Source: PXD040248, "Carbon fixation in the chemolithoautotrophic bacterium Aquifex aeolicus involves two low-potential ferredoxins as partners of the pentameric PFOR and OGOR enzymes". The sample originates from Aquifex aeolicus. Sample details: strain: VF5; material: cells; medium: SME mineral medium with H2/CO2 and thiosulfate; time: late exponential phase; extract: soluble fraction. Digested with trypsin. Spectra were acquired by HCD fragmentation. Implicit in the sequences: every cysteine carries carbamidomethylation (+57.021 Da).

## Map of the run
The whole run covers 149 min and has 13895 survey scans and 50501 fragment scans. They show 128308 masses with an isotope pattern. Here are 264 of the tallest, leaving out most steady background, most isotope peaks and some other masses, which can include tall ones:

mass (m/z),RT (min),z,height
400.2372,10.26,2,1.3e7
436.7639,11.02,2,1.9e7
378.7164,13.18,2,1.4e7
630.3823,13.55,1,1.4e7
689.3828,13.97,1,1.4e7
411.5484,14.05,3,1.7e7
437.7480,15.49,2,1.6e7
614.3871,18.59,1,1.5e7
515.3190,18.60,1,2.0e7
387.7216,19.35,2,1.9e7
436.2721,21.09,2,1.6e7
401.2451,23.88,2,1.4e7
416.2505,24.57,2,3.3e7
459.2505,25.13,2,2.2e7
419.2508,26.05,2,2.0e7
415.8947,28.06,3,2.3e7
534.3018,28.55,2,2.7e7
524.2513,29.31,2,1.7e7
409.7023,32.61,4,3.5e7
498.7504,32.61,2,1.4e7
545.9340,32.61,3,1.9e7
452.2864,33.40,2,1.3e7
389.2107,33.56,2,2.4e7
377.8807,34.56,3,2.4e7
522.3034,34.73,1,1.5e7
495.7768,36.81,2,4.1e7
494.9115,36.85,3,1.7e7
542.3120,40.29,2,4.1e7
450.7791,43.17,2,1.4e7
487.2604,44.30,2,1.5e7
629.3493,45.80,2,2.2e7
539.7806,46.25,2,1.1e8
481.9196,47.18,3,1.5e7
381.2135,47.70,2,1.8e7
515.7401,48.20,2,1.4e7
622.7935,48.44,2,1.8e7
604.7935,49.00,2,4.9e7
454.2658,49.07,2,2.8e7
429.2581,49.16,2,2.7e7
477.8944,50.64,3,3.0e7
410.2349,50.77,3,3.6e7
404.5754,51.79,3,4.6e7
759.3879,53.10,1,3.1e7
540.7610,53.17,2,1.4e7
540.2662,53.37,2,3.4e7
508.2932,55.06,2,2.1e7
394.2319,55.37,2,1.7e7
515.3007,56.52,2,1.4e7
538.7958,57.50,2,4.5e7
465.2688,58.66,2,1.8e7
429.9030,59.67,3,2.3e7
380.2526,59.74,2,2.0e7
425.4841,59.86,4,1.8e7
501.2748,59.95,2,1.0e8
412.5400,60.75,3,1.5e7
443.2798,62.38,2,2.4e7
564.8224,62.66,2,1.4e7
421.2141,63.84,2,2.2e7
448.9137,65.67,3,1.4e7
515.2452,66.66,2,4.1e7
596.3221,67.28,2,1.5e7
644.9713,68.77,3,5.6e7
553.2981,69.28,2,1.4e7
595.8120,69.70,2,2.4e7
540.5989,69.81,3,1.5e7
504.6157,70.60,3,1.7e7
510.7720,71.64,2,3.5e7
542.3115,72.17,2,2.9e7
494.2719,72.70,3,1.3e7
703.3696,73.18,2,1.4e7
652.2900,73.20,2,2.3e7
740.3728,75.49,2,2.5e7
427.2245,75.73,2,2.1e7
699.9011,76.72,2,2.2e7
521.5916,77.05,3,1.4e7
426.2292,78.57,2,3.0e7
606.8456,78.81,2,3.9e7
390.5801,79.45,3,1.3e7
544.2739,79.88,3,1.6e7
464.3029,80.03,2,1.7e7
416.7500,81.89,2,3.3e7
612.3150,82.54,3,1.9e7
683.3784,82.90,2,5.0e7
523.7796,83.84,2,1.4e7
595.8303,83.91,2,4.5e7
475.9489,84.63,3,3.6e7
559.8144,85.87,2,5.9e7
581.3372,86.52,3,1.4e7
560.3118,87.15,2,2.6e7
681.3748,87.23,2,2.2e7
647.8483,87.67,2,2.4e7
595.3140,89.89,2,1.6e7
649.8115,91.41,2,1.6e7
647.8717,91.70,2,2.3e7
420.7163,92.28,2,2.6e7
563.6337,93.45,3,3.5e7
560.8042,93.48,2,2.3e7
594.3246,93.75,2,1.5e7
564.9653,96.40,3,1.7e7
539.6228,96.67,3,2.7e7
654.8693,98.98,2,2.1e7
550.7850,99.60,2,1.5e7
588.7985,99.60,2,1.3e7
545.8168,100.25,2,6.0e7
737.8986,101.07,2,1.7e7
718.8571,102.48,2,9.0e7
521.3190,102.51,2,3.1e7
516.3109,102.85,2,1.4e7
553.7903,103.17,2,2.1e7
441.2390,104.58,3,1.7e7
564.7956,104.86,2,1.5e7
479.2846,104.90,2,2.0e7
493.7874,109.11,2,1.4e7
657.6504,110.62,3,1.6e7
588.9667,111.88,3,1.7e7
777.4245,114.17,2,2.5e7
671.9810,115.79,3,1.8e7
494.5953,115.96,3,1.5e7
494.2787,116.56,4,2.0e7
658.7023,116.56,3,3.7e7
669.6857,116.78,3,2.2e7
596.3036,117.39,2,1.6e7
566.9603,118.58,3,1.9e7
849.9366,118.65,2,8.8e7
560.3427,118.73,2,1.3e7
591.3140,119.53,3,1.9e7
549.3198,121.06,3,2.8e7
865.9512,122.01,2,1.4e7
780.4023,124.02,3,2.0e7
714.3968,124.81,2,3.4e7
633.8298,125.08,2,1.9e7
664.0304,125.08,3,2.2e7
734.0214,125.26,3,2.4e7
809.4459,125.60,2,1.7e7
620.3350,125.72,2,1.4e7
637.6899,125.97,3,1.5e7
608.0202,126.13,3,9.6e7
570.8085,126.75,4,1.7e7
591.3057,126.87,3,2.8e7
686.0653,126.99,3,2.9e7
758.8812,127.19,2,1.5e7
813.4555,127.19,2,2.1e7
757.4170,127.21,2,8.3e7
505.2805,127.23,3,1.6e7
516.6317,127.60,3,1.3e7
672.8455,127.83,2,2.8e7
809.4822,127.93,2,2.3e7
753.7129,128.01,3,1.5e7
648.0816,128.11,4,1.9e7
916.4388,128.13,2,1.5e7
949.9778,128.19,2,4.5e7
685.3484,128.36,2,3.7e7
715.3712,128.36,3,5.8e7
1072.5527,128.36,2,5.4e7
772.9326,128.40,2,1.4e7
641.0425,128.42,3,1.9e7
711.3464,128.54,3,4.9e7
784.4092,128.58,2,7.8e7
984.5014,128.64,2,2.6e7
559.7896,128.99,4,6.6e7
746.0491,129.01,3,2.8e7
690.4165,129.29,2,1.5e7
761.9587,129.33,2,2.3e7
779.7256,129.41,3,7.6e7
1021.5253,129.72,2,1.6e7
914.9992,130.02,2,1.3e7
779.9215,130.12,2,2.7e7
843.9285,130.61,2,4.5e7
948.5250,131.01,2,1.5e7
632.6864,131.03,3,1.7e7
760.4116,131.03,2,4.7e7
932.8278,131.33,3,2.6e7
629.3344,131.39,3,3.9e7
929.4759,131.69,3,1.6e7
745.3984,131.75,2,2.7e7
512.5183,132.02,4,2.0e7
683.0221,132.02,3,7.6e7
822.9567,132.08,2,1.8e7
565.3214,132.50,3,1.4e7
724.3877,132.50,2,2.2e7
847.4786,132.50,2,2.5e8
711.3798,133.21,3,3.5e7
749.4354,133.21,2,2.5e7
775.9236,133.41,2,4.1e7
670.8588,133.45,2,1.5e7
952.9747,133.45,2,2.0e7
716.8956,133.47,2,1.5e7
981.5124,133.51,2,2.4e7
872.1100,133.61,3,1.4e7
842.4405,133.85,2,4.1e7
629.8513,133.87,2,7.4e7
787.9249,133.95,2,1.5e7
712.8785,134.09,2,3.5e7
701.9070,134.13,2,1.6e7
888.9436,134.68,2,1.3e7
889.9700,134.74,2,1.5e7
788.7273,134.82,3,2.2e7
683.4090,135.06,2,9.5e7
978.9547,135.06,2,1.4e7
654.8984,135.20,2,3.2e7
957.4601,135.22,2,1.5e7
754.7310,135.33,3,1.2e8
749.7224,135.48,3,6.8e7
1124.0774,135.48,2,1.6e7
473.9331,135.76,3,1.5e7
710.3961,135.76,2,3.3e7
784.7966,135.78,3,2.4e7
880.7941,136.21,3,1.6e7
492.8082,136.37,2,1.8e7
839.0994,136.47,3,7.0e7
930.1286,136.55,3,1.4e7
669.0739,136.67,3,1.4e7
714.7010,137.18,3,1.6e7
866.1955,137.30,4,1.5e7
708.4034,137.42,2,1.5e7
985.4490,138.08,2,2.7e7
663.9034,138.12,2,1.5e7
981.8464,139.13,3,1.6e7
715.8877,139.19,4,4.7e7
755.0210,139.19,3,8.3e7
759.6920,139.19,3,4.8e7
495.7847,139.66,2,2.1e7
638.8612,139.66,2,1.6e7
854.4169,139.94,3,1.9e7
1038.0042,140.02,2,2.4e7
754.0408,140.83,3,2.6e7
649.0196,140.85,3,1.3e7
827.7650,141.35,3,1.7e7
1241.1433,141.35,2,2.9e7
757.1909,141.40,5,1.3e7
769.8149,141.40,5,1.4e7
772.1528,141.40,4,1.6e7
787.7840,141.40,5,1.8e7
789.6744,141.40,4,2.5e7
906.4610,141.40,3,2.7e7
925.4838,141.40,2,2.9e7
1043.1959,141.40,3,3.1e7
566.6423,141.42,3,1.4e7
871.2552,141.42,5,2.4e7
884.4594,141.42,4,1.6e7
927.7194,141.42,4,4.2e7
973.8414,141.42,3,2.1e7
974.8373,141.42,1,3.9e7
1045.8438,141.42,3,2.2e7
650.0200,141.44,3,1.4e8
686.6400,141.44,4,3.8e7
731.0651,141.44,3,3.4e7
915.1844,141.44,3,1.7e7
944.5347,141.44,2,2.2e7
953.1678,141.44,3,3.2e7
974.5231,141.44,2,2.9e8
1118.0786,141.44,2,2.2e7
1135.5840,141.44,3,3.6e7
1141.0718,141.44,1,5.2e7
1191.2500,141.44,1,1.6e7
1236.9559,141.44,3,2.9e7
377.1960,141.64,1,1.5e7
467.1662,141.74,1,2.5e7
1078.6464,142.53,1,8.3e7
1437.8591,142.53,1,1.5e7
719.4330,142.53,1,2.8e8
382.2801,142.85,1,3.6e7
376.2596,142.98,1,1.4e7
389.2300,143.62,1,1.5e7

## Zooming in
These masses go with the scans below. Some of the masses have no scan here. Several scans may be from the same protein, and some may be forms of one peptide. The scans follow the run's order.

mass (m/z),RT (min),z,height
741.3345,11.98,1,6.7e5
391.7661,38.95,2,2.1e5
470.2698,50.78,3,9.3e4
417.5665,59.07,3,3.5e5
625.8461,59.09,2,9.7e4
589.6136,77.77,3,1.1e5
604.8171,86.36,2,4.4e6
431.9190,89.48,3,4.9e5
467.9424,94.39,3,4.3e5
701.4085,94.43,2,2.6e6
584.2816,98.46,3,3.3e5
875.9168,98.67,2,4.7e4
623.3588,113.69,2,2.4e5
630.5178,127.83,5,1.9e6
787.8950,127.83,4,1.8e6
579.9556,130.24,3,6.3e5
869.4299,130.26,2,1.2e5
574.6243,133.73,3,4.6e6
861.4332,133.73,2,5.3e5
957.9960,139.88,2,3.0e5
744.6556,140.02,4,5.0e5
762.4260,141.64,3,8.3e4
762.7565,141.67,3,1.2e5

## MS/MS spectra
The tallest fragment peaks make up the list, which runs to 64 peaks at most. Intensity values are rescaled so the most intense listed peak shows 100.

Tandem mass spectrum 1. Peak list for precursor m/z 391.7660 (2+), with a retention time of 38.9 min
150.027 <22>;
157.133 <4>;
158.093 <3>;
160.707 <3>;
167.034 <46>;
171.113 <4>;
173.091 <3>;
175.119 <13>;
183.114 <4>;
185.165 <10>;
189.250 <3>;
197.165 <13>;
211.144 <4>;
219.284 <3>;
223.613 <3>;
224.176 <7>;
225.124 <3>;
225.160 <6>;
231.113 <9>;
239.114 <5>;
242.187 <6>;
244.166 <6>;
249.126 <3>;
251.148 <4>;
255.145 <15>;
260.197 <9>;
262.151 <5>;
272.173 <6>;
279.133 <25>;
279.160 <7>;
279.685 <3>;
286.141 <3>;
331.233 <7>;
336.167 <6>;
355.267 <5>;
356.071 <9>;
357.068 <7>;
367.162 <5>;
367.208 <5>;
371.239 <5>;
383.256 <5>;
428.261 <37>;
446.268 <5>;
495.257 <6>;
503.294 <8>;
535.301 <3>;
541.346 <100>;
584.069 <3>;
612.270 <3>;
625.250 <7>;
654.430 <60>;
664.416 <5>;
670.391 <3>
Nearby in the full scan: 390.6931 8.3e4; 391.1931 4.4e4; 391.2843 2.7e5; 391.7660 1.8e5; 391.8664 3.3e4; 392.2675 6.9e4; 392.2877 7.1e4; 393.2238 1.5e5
Assignments:
ion	m/z
y1+	175.119
y2+	272.173
y3+	371.239
y4+	428.261
y5+	541.346
y6+	654.430
b2+	242.187
b3+	355.267
y1-NH3+	158.093
y2-NH3+	255.145
b2-H2O+	224.176
b2-NH3+	225.160
precursor-NH3++	383.256
internal LG	171.113
Potential peptides:
1. KLLGVPR | 99%
From: Lon protease (lon, O66605)

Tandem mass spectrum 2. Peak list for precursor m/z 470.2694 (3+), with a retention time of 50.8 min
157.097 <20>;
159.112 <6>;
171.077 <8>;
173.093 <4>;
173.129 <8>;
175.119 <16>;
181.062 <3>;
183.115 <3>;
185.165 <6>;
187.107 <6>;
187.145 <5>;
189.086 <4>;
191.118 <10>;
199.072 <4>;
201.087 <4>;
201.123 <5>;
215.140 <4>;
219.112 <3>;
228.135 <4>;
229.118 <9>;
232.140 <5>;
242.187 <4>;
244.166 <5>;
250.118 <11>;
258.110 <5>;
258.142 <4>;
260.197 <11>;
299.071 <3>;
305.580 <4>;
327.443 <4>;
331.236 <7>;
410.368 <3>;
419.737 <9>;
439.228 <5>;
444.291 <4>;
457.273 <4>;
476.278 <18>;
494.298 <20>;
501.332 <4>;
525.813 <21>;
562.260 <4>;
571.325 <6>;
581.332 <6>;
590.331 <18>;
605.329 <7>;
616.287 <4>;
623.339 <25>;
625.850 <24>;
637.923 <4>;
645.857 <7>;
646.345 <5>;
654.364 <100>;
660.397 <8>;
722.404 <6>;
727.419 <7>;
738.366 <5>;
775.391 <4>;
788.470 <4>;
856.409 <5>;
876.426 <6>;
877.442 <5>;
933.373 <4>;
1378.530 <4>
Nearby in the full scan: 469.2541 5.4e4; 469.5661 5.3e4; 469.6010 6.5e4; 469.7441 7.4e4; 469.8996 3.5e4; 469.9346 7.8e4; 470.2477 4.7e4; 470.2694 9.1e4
Assignments:
ion	m/z
y1+	175.119
y7++	419.737
y8++	476.278
y9++	525.813
y10++	590.331
y11++	625.850
y12++	654.364
b2+	157.097
b3+	228.135
y10-H2O++	581.332
internal AE-CO	173.093
internal AE	201.087
internal EV-CO	201.123
internal EV	229.118
internal GAE	258.110
Potential peptides:
1. VGAEVIAHEGLRR isolated at M+2 | 99%
From: HTH tetR-type domain-containing protein (aq_2185, O67930)

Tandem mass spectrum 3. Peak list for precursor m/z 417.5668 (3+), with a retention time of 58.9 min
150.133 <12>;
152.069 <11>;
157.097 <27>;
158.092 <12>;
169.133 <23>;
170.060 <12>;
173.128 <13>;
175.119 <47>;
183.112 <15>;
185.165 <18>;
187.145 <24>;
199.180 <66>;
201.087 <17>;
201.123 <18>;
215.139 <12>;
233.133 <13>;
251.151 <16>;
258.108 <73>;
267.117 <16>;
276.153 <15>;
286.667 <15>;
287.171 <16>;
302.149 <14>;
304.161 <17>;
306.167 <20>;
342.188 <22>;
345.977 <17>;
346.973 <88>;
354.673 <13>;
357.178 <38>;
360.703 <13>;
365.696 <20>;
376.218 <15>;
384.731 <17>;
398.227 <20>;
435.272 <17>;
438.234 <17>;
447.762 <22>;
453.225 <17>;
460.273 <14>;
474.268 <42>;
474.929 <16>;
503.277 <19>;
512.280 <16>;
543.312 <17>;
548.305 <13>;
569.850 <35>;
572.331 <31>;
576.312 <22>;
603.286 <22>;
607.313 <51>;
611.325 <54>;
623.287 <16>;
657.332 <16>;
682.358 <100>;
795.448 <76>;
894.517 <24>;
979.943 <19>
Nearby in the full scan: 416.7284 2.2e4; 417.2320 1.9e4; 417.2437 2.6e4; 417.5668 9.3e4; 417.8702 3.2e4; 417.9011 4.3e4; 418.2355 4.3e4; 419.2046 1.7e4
Assignments:
ion	m/z
y1+	175.119
y4+	474.268
y5+	611.325
y5++	306.167
y6+	682.358
y7+	795.448
y7++	398.227
y8+	894.517
y8++	447.762
y9++	512.280
y11++	576.312
b2+	157.097
b4+	357.178
y1-NH3+	158.092
y9-H2O++	503.277
b5-H2O+	438.234
internal GAE	258.108
Potential peptides:
1. VGAEVIAHEGLR | 99%
From: HTH tetR-type domain-containing protein (aq_2185, O67930)

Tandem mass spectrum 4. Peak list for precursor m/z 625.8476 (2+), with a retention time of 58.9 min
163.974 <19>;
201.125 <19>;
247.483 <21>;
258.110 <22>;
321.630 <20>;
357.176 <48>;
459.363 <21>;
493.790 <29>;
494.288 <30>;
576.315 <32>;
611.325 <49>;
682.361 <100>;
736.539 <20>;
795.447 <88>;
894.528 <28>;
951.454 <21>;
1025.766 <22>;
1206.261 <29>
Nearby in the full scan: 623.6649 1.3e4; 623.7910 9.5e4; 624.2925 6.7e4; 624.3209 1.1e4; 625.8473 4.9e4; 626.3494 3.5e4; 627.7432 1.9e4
The same neutral mass as scan 3, at another charge and at about the same time. Recurring here: that scan's b4+, y5+, y6+, y7+ and y11++.
Assignments:
ion	m/z
y5+	611.325
y6+	682.361
y7+	795.447
y11++	576.315
b4+	357.176
internal GAE	258.110
Potential peptides:
1. VGAEVIAHEGLR | 90%
From: HTH tetR-type domain-containing protein (aq_2185, O67930)

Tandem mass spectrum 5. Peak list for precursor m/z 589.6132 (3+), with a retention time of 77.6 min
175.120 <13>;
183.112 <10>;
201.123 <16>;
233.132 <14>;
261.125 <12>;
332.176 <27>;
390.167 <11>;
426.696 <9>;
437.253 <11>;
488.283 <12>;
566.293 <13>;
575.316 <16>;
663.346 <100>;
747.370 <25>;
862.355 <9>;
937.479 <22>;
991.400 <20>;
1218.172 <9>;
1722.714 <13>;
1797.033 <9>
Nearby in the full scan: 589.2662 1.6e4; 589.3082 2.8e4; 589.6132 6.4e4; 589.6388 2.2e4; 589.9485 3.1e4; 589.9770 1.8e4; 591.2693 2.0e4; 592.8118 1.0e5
Assignments:
ion	m/z
y1+	175.120
y3+	437.253
y4+	566.293
y5+	663.346
y5++	332.176
b7+	862.355
b8+	991.400
internal PEY	390.167
Potential peptides:
1. NKDEVM[Oxidation]EELPEYVR | 90%
From: Lon protease (lon, O66605)

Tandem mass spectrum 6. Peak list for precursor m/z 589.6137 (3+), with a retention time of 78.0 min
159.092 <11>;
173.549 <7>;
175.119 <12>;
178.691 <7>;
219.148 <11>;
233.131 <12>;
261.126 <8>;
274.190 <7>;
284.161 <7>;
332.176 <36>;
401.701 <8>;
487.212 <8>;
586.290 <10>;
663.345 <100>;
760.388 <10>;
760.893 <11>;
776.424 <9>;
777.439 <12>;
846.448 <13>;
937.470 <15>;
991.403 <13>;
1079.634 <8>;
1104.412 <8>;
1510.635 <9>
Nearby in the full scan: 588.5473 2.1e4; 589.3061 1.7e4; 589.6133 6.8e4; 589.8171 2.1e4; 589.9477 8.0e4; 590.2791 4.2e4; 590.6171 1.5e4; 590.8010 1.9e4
Same precursor as scan 5 and at about the same time. Recurring here: scan 5's b8+, y1+, y5+ and y5++.
Assignments:
ion	m/z
y1+	175.119
y2+	274.190
y5+	663.345
y5++	332.176
y6+	776.424
b4+	487.212
b5+	586.290
b8+	991.403
Potential peptides:
1. NKDEVM[Oxidation]EELPEYVR | 90%
From: Lon protease (lon, O66605)

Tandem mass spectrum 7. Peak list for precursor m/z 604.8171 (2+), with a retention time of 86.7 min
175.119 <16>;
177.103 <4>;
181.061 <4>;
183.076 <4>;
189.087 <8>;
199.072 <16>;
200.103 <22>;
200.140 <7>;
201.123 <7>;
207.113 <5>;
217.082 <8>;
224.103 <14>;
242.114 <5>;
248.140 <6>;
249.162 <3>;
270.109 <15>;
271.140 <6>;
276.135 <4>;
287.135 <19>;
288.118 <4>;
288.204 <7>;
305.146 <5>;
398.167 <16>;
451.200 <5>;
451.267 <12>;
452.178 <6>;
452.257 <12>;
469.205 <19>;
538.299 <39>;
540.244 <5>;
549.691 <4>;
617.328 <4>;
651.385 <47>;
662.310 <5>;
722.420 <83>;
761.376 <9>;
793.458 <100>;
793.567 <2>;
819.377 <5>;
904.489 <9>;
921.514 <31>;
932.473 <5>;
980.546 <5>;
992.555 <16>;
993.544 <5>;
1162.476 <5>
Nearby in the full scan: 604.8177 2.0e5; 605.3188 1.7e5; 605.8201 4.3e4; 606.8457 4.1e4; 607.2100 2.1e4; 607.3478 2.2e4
Assignments:
ion	m/z
y1+	175.119
y2+	288.204
y3+	451.267
y4+	538.299
y5+	651.385
y6+	722.420
y7+	793.458
y8+	921.514
y9+	992.555
b2+	217.082
b3+	288.118
y8-NH3+	904.489
y8-H2O++	452.257
b2-H2O+	199.072
b3-H2O+	270.109
b4-H2O+	398.167
b5-H2O+	469.205
b6-H2O+	540.244
a2+	189.087
internal AQ	200.103
internal LS	201.123
internal AQA	271.140
internal SAQ	287.135
Potential peptides:
1. ESAQAALSYIR | 99%
From: Lon protease (lon, O66605)

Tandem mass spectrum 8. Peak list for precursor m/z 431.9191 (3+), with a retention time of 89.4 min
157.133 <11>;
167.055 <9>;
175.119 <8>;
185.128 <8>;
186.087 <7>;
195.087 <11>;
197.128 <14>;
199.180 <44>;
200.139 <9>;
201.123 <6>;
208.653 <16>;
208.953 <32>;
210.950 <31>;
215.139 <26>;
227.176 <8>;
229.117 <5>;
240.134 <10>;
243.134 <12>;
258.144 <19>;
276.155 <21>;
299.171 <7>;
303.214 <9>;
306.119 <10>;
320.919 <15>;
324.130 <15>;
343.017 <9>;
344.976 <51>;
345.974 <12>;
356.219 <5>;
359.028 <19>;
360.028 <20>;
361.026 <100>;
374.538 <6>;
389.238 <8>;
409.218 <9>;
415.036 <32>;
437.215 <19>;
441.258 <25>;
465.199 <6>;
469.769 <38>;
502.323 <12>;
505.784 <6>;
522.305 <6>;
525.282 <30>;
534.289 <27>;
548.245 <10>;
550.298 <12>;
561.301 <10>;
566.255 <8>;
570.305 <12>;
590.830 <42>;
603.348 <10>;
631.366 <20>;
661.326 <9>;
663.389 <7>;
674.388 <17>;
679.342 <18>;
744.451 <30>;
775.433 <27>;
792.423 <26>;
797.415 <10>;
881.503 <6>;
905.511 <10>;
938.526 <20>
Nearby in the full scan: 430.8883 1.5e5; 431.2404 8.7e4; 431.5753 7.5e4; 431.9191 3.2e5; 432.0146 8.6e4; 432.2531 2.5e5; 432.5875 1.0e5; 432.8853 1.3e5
Assignments:
ion	m/z
y2+	276.155
y3+	389.238
y4+	502.323
y5+	631.366
y6+	744.451
y7+	881.503
y7++	441.258
y8+	938.526
y8++	469.769
y9++	534.289
y10++	590.830
b2+	227.176
b3+	356.219
b5+	550.298
b6+	663.389
b7+	792.423
b8+	905.511
y2-H2O+	258.144
y9-H2O++	525.282
a2+	199.180
a5+	522.305
internal EGH-H2O	306.119
internal EGH	324.130
internal LEGH	437.215
Potential peptides:
1. ILEGHIELLEK | 99%
From: HTH tetR-type domain-containing protein (aq_2185, O67930)

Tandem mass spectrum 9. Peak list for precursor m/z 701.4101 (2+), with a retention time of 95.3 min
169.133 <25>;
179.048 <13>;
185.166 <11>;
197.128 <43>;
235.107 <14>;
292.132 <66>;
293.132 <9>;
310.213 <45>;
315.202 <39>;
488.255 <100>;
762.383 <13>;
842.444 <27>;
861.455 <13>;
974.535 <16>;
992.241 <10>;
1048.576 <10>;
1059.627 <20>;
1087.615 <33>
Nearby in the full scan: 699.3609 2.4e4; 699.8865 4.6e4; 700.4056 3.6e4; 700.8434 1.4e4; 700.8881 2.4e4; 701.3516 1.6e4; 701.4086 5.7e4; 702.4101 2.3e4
Assignments:
ion	m/z
y3+	315.202
b6+	762.383
b7+	861.455
b8+	974.535
b9+	1087.615
a9+	1059.627
Potential peptides:
1. RAEIYEVILPAK | 90%
From: Lon protease (lon, O66605)

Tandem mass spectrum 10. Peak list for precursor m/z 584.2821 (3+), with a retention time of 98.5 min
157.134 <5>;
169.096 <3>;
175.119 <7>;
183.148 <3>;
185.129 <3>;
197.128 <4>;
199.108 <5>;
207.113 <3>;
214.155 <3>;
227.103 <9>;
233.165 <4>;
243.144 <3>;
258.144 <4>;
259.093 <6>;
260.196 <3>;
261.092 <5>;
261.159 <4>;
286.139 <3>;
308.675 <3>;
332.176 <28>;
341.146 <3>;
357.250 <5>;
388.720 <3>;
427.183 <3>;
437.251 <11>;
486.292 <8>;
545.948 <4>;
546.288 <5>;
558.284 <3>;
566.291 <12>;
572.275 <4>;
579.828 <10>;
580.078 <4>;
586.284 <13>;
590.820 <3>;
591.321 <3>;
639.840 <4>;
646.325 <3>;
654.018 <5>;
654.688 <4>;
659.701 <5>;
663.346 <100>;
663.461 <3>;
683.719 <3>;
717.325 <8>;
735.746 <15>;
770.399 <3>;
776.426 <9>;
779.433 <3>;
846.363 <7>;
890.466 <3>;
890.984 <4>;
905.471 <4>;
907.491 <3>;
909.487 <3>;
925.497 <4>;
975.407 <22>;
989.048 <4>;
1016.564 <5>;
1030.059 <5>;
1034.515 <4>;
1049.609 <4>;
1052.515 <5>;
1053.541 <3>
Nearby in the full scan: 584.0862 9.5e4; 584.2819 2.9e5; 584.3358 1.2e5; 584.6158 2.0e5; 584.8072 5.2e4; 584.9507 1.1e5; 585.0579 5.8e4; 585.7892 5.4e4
Compared with scan 5, this peptide measures about 15.99 Da lighter. The peaks in common include that scan's y1+, y3+, y4+, y5+ and y5++. Moved by the same mass: that scan's b7+ to 846.363, b8+ to 975.407.
Assignments:
ion	m/z
y1+	175.119
y3+	437.251
y4+	566.291
y5+	663.346
y5++	332.176
y6+	776.426
y6++	388.720
y7+	905.471
y8+	1034.515
b2+	243.144
b5+	586.284
b6+	717.325
b7+	846.363
b8+	975.407
y5-NH3+	646.325
b3-NH3+	341.146
a5+	558.284
internal PE-CO	199.108
internal PE	227.103
internal EE	259.093
internal ME	261.092
Potential peptides:
1. NKDEVMEELPEYVR | 99%
From: Lon protease (lon, O66605)

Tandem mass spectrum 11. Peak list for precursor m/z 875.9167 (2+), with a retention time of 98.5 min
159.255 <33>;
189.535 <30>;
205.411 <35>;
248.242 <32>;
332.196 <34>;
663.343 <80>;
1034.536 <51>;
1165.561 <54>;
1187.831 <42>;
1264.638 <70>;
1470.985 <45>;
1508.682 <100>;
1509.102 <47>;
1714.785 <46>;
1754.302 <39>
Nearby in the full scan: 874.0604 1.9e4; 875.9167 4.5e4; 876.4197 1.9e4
Assignments:
ion	m/z
y5+	663.343
y9+	1165.561
y10+	1264.638
y12+	1508.682
Potential peptides:
1. NKDEVMEELPEYVR | 90%
From: Lon protease (lon, O66605)

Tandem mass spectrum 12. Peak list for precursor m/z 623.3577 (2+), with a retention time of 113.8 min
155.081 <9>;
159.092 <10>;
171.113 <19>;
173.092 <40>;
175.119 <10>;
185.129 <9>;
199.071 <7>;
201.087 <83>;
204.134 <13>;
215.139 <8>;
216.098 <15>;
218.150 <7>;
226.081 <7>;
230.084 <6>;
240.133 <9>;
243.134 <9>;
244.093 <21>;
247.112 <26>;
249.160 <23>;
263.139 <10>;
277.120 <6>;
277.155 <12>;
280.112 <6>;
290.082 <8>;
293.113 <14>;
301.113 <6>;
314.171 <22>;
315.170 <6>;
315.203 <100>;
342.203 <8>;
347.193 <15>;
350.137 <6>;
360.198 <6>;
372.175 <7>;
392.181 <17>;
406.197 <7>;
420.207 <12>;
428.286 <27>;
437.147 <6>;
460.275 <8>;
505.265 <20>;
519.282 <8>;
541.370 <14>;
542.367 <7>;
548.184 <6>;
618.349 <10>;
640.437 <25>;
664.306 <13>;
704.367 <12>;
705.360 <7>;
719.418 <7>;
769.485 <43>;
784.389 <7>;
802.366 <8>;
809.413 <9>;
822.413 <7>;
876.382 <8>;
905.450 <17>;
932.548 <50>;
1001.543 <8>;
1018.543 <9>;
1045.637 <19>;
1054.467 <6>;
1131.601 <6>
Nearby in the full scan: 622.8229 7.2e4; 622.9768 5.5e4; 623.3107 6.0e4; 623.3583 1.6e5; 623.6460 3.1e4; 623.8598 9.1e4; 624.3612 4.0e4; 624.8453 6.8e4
Assignments:
ion	m/z
y2+	218.150
y3+	315.203
y4+	428.286
y5+	541.370
y6+	640.437
y7+	769.485
y8+	932.548
y9+	1045.637
b2+	201.087
b3+	314.171
a2+	173.092
internal EI-CO	215.139
internal EI	243.134
internal IY-CO	249.160
internal IY	277.155
internal YE	293.113
internal EVI	342.203
internal YEV	392.181
internal EIY	406.197
internal IYEV	505.265
Potential peptides:
1. AEIYEVILPAK | 99%
From: Lon protease (lon, O66605)

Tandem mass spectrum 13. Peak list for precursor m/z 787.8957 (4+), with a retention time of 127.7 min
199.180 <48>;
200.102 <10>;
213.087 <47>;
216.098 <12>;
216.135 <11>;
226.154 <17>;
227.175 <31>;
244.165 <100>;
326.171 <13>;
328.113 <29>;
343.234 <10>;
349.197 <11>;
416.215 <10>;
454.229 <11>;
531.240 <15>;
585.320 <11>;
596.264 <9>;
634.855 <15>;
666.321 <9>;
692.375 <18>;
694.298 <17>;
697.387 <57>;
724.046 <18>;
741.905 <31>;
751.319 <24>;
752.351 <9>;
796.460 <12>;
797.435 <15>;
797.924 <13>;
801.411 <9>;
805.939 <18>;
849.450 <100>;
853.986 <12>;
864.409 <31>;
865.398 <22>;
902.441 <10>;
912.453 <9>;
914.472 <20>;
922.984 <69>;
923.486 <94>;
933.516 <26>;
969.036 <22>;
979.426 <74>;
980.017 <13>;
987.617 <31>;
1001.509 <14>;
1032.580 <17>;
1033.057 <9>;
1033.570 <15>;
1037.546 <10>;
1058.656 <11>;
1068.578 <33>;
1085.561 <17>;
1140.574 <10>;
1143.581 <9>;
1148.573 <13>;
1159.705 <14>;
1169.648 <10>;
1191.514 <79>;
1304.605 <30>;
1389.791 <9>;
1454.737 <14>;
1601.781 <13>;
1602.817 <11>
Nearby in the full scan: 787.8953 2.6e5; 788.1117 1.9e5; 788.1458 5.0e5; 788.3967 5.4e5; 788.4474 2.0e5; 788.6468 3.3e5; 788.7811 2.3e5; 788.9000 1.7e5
Assignments:
ion	m/z
y2+	244.165
y3+	343.234
y7+	697.387
y7++	349.197
y8+	796.460
y9+	933.516
y10+	1032.580
y11+	1169.648
y11++	585.320
y12++	634.855
y13++	692.375
y14++	741.905
y15++	805.939
y16++	849.450
y17++	922.984
y20++	1085.561
y20+++	724.046
b2+	216.135
b4+	416.215
b5+	531.240
b6+	694.298
b7+	751.319
b8+	864.409
b9+	979.426
b11+	1191.514
b11++	596.264
b12+	1304.605
b25+++	912.453
b28+++	1001.509
y2-H2O+	226.154
y15-NH3++	797.435
y17-NH3++	914.472
internal DP	213.087
internal SQ	216.098
internal IDP	326.171
internal DPD	328.113
internal PEGAV	454.229
y17++ iso1	923.486
Potential peptides:
1. SKAEDYGIDPDIFSQVDVHVHVPEGAVPK | 99%
From: Lon protease (lon, O66605)
Likely also present: LLAQTEGIFTETAGGTTIAVLKK, 3+, precursor 788.11. Ions: b2+ 227.175, y10+ 987.617, y11+ 1058.656, y12+ 1159.705, y14+ 1389.791

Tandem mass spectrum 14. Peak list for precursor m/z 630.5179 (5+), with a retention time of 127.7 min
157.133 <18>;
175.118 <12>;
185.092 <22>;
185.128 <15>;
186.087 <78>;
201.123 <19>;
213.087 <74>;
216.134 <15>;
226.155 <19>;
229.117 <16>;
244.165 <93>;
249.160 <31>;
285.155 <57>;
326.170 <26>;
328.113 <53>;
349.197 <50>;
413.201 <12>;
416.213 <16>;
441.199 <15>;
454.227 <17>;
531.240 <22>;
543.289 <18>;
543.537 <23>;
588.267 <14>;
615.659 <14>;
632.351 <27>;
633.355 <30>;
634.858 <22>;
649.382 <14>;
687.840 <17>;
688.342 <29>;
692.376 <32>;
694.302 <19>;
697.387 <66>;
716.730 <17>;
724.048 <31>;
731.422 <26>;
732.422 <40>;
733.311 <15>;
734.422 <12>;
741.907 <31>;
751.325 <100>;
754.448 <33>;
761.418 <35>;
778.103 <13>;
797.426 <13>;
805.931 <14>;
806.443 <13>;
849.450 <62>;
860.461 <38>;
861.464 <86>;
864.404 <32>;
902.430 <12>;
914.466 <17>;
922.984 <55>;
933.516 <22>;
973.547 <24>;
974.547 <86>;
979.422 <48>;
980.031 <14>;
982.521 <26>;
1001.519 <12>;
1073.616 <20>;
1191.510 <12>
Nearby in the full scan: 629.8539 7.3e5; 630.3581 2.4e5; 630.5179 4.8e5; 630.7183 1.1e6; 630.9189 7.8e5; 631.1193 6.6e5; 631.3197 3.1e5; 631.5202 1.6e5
Same neutral mass as scan 13, at another charge and at about the same time. The peaks in common include that scan's y9+, y12++, y13++, y14++, y15++, y16++, y17++ and y20+++.
Assignments:
ion	m/z
y2+	244.165
y7+	697.387
y7++	349.197
y9+	933.516
y12++	634.858
y13++	692.376
y14++	741.907
y15++	805.931
y16++	849.450
y17++	922.984
y17+++	615.659
y20+++	724.048
b2+	216.134
b4+	416.213
b5+	531.240
b6+	694.302
b7+	751.325
b8+	864.404
b11+	1191.510
y2-H2O+	226.155
y15-NH3++	797.426
y17-NH3++	914.466
b7-H2O+	733.311
internal DP-CO	185.092
internal ID-CO	201.123
internal DP	213.087
internal ID	229.117
internal IDP	326.170
internal DPD	328.113
internal IDPD	441.199
internal PEGAV	454.227
Potential peptides:
1. SKAEDYGIDPDIFSQVDVHVHVPEGAVPK | 99%
From: Lon protease (lon, O66605)
Likely also present: ANVLEVSALWR, 2+, precursor 629.35. Ions: y1+ 175.118, b2+ 186.087, b3+ 285.155, y5+ 632.351, y6+ 731.422, y7+ 860.461, y8+ 973.547

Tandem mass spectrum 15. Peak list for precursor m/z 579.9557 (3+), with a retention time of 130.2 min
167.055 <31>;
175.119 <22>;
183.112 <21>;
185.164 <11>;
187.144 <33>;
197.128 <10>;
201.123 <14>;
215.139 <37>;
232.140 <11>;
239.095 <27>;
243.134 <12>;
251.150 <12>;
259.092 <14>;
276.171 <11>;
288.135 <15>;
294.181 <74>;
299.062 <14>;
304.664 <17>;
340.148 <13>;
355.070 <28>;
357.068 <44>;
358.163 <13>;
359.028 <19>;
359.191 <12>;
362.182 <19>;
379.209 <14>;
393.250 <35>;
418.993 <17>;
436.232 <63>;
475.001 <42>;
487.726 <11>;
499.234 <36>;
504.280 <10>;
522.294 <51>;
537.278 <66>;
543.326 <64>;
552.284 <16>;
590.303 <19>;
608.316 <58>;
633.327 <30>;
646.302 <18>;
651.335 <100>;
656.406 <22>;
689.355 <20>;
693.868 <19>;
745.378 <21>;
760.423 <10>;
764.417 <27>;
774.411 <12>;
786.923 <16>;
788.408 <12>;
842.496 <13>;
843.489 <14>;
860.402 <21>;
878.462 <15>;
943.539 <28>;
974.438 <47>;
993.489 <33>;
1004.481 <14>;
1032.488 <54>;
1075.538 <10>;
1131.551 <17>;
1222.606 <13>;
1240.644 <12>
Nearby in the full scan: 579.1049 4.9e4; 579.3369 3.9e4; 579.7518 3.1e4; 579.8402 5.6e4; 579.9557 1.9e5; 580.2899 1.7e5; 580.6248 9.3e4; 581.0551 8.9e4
Assignments:
ion	m/z
y2+	294.181
y3+	393.250
y3++	197.128
y4+	522.294
y5+	651.335
y6+	764.417
y7+	878.462
y8+	993.489
b4+	499.234
b5+	646.302
b6+	745.378
b7+	860.402
b8+	974.438
b8++	487.726
y2-H2O+	276.171
y4-H2O+	504.280
y5-H2O+	633.327
y9-NH3+	1075.538
y10-NH3+	1222.606
internal EEV-H2O	340.148
internal EEV	358.163
Potential peptides:
1. M[Oxidation]TLHFVDNLEEVFK | 98%
From: Lon protease (lon, O66605)

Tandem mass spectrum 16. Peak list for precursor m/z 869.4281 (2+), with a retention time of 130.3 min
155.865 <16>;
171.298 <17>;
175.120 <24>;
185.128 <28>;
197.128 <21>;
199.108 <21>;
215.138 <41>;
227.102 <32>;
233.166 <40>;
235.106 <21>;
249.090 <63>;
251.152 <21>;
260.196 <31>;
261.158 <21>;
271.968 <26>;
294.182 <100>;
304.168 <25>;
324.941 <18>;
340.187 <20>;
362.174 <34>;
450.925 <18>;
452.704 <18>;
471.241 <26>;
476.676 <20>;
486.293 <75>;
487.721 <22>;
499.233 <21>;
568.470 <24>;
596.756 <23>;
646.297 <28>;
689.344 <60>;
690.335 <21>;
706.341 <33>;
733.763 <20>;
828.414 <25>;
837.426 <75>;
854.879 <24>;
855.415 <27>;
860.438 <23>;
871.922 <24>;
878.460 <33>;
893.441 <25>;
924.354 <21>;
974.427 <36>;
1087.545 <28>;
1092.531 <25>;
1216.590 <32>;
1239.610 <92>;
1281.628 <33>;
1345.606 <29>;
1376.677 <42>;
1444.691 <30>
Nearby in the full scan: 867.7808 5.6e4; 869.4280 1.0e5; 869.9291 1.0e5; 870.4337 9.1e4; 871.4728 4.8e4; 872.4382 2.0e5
Same neutral mass as scan 15, in a different charge state and at about the same time. The peaks in common include scan 15's b4+, b5+, b8+, b8++, y2+ and y7+.
Assignments:
ion	m/z
y2+	294.182
y7+	878.460
y10+	1239.610
y11+	1376.677
b2+	249.090
b3+	362.174
b4+	499.233
b5+	646.297
b8+	974.427
b8++	487.721
b9+	1087.545
b10+	1216.590
b11+	1345.606
b12+	1444.691
a4+	471.241
precursor-CH4SO++	837.426
precursor-H2O++	860.438
Potential peptides:
1. M[Oxidation]TLHFVDNLEEVFK | 99%
From: Lon protease (lon, O66605)

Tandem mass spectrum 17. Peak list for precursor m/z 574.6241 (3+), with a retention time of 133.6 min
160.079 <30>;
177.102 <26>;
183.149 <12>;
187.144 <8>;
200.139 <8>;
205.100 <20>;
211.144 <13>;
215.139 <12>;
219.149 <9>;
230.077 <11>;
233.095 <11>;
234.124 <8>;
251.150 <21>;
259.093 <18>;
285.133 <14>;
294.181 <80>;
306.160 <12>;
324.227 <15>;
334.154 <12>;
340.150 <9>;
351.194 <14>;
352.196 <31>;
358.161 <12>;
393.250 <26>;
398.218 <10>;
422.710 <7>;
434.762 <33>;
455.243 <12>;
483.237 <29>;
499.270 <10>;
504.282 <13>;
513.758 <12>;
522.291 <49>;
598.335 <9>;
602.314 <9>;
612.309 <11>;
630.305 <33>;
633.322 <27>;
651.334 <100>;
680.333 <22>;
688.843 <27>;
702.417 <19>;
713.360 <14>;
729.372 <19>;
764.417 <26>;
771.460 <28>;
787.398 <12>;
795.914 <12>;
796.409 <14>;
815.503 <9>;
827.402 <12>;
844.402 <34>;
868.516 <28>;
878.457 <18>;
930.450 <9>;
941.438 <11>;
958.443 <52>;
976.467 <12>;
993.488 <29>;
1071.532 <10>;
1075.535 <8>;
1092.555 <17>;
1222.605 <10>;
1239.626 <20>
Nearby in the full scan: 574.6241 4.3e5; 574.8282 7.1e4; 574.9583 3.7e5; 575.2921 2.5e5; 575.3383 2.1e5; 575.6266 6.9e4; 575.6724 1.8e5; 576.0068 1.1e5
Relative to scan 16, this peptide measures about 15.99 Da lighter. Recurring here: that scan's y2+, y7+ and y10+. Moved by the same mass: that scan's b2+ to 233.095, b4+ to 483.237, b5+ to 630.305, b8+ to 958.443, b9+ to 1071.532.
Assignments:
ion	m/z
y2+	294.181
y3+	393.250
y4+	522.291
y5+	651.334
y6+	764.417
y7+	878.457
y8+	993.488
y9+	1092.555
y10+	1239.626
y11++	688.843
y13++	795.914
b2+	233.095
b4+	483.237
b5+	630.305
b6+	729.372
b7+	844.402
b8+	958.443
b9+	1071.532
y4-H2O+	504.282
y5-H2O+	633.322
y8-NH3+	976.467
y9-NH3+	1075.535
y10-NH3+	1222.605
y11-NH3++	680.333
y13-NH3++	787.398
a2+	205.100
a4+	455.243
a5+	602.314
a8+	930.450
internal TL-CO	187.144
internal TL	215.139
internal DN	230.077
internal LH	251.150
internal EE	259.093
internal HF	285.133
internal EEV-H2O	340.150
internal TLH	352.196
internal EEV	358.161
internal LHF	398.218
y13++ iso1	796.409
Potential peptides:
1. MTLHFVDNLEEVFK | 99%
From: Lon protease (lon, O66605)

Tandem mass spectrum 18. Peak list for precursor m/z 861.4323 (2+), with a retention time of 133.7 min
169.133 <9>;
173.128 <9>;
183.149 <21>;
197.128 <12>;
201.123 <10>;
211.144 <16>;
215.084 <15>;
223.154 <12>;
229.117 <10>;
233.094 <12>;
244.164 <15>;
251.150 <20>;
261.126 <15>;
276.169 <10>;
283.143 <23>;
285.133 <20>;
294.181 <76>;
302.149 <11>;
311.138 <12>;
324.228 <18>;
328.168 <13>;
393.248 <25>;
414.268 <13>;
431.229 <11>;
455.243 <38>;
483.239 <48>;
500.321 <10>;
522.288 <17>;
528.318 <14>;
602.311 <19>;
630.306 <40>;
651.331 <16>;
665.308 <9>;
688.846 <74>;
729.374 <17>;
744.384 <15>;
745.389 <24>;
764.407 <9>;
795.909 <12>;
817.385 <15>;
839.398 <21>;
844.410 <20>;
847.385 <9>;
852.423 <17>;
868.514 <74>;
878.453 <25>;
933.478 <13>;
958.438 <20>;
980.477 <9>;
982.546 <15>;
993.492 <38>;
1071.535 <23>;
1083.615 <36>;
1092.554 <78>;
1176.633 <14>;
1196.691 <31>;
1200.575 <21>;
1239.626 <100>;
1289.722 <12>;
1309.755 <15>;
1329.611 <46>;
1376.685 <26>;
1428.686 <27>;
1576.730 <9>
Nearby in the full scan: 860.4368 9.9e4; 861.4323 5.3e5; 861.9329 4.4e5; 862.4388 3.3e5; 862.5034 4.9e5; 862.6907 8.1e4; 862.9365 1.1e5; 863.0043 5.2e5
The same neutral mass as scan 17, at another charge and at about the same time. Recurring here: that scan's y5+, y6+, y7+, y8+, y9+, y10+, y11++ and y13++.
Assignments:
ion	m/z
y2+	294.181
y3+	393.248
y4+	522.288
y5+	651.331
y6+	764.407
y7+	878.453
y8+	993.492
y9+	1092.554
y10+	1239.626
y11+	1376.685
y11++	688.846
y12++	745.389
y13++	795.909
b2+	233.094
b4+	483.239
b5+	630.306
b6+	729.374
b7+	844.410
b8+	958.438
b9+	1071.535
b10+	1200.575
b11+	1329.611
b11++	665.308
b12+	1428.686
y2-H2O+	276.169
y7-NH3++	431.229
b2-H2O+	215.084
b3-H2O+	328.168
a4+	455.243
a5+	602.311
precursor-H2O++	852.423
internal EV-CO	201.123
internal LH-CO	223.154
internal EV	229.117
internal LH	251.150
internal HF	285.133
Potential peptides:
1. MTLHFVDNLEEVFK | 99%
From: Lon protease (lon, O66605)

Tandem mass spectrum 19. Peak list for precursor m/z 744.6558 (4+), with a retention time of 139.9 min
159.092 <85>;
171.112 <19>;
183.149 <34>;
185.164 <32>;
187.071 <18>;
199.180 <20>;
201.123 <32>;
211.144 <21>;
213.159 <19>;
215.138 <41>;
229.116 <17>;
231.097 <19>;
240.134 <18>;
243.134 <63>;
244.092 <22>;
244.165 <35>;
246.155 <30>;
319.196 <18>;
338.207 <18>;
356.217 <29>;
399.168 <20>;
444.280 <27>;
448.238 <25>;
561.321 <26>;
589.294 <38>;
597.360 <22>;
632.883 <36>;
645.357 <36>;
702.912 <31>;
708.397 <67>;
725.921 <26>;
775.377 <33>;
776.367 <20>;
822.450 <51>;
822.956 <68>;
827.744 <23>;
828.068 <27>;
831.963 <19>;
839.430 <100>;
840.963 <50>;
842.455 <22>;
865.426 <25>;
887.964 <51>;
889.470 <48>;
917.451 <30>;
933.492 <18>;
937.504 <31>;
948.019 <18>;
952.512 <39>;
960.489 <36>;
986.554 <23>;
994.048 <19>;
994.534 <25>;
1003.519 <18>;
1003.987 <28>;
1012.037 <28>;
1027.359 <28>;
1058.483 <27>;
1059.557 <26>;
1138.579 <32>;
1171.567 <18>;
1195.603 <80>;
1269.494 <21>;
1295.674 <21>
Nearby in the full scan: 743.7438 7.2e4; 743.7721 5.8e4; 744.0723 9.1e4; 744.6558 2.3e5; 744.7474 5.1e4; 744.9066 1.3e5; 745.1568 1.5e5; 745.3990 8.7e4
Assignments:
ion	m/z
y3+	319.196
y4+	448.238
y5+	561.321
y6+	708.397
y7+	839.430
y8+	952.512
y10+	1138.579
y11+	1195.603
b12++	597.360
b13++	632.883
b14++	725.921
b16++	840.963
b20++	1012.037
y11-H2O++	589.294
b2-H2O+	240.134
b16-H2O++	831.963
b20-NH3++	1003.519
internal GGE	244.092
immonium W	159.092
Potential peptides:
1. EKKPLVGVATGLAWTEVGGEIMFIEATK isolated at M+1 | 90%
From: Lon protease (lon, O66605)

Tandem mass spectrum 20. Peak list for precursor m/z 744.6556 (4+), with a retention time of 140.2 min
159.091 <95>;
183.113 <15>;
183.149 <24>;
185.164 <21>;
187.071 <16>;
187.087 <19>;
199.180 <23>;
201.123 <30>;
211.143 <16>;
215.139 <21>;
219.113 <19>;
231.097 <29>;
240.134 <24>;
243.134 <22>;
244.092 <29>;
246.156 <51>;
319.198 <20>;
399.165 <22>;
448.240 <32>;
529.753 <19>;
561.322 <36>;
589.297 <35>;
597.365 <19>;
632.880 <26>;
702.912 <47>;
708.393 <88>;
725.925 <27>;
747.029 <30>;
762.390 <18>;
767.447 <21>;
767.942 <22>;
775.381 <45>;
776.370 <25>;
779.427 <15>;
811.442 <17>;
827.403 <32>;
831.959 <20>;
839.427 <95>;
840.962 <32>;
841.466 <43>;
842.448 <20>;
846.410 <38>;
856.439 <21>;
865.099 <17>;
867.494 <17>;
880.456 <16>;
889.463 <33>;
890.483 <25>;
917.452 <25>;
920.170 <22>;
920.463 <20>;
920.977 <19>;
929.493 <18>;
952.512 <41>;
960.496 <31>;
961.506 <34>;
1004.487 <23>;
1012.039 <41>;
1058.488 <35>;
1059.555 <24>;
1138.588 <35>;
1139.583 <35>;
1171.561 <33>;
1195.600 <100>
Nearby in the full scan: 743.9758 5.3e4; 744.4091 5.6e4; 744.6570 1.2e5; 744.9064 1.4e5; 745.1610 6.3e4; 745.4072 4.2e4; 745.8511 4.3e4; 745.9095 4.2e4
Assignments:
ion	m/z
y3+	319.198
y4+	448.240
y5+	561.322
y6+	708.393
y7+	839.427
y8+	952.512
y10+	1138.588
y11+	1195.600
b12++	597.365
b13++	632.880
b14++	725.925
b16++	840.962
b20++	1012.039
y11-H2O++	589.297
b2-H2O+	240.134
b15-H2O++	767.447
b15-NH3++	767.942
b16-H2O++	831.959
internal PL-CO	183.149
internal GE	187.071
internal PL	211.143
internal EI-CO	215.139
internal TE	231.097
internal EI	243.134
internal GGE	244.092
immonium W	159.091
b16++ iso1	841.466
y10+ iso1	1139.583
Potential peptides:
1. EKKPLVGVATGLAWTEVGGEIMFIEATK isolated at M+1 | 90%
From: Lon protease (lon, O66605)

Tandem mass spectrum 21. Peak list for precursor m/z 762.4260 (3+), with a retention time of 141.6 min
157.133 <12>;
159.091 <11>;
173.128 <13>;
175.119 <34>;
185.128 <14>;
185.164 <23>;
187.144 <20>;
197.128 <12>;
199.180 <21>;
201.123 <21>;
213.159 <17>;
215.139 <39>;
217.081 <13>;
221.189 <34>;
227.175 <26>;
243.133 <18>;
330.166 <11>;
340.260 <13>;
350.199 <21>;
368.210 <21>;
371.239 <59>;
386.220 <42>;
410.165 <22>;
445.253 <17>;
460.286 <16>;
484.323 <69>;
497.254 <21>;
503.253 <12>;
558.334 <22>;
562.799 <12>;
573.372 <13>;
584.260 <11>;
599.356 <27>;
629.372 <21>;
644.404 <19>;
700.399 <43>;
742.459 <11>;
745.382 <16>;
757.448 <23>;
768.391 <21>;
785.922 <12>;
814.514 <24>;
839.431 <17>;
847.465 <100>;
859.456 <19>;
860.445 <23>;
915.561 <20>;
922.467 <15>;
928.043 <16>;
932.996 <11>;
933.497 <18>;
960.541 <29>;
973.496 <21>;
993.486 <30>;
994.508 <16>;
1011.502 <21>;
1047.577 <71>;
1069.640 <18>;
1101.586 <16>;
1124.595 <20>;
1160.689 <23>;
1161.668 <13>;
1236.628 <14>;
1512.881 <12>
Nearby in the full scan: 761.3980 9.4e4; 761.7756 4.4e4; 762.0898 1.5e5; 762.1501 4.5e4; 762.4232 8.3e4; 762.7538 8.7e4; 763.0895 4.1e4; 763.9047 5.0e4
Assignments:
ion	m/z
y1+	175.119
y3+	371.239
y4+	484.323
y5+	599.356
y6+	700.399
y7+	847.465
y8+	960.541
y9+	1047.577
y10+	1160.689
b7+	584.260
b9+	768.391
b10+	839.431
b12+	1011.502
b13+	1124.595
b5-H2O+	410.165
b11-H2O+	922.467
b12-H2O+	993.486
internal AI-CO	157.133
internal LS-CO	173.128
internal AI	185.128
internal PV	197.128
internal LL-CO	199.180
internal LS	201.123
internal TD	217.081
internal LL	227.175
internal TDI	330.166
Potential peptides:
1. DGPSAGVAIATALLSLFTDIPVR isolated at M+1 | 99%
From: Lon protease (lon, O66605)

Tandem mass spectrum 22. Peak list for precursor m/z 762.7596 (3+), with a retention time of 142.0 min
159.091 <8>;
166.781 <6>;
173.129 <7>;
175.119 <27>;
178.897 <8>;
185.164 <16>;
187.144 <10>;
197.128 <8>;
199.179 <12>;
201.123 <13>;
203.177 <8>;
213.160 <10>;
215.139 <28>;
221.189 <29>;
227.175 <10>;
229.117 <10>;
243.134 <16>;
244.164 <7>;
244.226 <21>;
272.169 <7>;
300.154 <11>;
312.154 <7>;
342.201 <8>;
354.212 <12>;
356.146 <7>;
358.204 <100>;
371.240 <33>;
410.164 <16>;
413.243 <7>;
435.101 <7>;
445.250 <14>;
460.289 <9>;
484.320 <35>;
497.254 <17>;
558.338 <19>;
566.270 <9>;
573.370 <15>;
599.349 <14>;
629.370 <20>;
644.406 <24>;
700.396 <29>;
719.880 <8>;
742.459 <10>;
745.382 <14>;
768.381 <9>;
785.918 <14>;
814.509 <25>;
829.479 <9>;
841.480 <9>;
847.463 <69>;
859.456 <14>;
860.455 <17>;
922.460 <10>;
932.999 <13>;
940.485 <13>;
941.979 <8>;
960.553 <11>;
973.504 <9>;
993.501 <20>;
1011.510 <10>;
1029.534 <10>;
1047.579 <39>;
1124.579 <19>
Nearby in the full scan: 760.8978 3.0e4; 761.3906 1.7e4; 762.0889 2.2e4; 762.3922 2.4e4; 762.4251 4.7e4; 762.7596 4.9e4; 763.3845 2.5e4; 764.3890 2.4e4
Assignments:
ion	m/z
y1+	175.119
y3+	371.240
y4+	484.320
y5+	599.349
y6+	700.396
y7+	847.463
y8+	960.553
y9+	1047.579
b9+	768.381
b11+	940.485
b12+	1011.510
b13+	1124.579
y3-NH3+	354.212
b5-H2O+	410.164
b11-H2O+	922.460
b12-H2O+	993.501
Potential peptides:
1. DGPSAGVAIATALLSLFTDIPVR isolated at M+2 | 99%
From: Lon protease (lon, O66605)

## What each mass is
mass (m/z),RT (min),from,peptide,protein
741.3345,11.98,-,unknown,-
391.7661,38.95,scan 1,KLLGVPR,lon
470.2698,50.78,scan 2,VGAEVIAHEGLRR isolated at M+2,HTH tetR-type domain-containing protein (O67930)
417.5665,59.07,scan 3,VGAEVIAHEGLR,HTH tetR-type domain-containing protein (O67930)
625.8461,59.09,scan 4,VGAEVIAHEGLR,HTH tetR-type domain-containing protein (O67930)
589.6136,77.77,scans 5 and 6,NKDEVM[Oxidation]EELPEYVR,lon
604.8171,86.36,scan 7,ESAQAALSYIR,lon
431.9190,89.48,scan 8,ILEGHIELLEK,HTH tetR-type domain-containing protein (O67930)
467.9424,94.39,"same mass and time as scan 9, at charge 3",RAEIYEVILPAK,lon
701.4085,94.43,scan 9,RAEIYEVILPAK,lon
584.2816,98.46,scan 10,NKDEVMEELPEYVR,lon
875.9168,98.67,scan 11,NKDEVMEELPEYVR,lon
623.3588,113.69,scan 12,AEIYEVILPAK,lon
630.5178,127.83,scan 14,SKAEDYGIDPDIFSQVDVHVHVPEGAVPK,lon
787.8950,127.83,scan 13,SKAEDYGIDPDIFSQVDVHVHVPEGAVPK,lon
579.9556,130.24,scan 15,M[Oxidation]TLHFVDNLEEVFK,lon
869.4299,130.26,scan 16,M[Oxidation]TLHFVDNLEEVFK,lon
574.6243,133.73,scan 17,MTLHFVDNLEEVFK,lon
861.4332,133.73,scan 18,MTLHFVDNLEEVFK,lon
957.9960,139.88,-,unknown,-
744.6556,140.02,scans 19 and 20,EKKPLVGVATGLAWTEVGGEIMFIEATK isolated at M+1,lon
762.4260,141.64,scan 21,DGPSAGVAIATALLSLFTDIPVR isolated at M+1,lon
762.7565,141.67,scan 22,DGPSAGVAIATALLSLFTDIPVR isolated at M+2,lon

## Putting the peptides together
- Scans 1, 5, 6, 7, 9, 10, 11, 12, 13, 14, 15, 16, 17, 18, 19, 20, 21 and 22: 9 peptides of Lon protease (lon, O66605). These scans cover residues 591-597, 603-630, 649-711, 741-766 and 769-782 of its 795 residues.
- Scans 2, 3, 4 and 8: 3 peptides of HTH tetR-type domain-containing protein (aq_2185, O67930). These scans cover residues 11-23 and 83-93 of its 192 residues.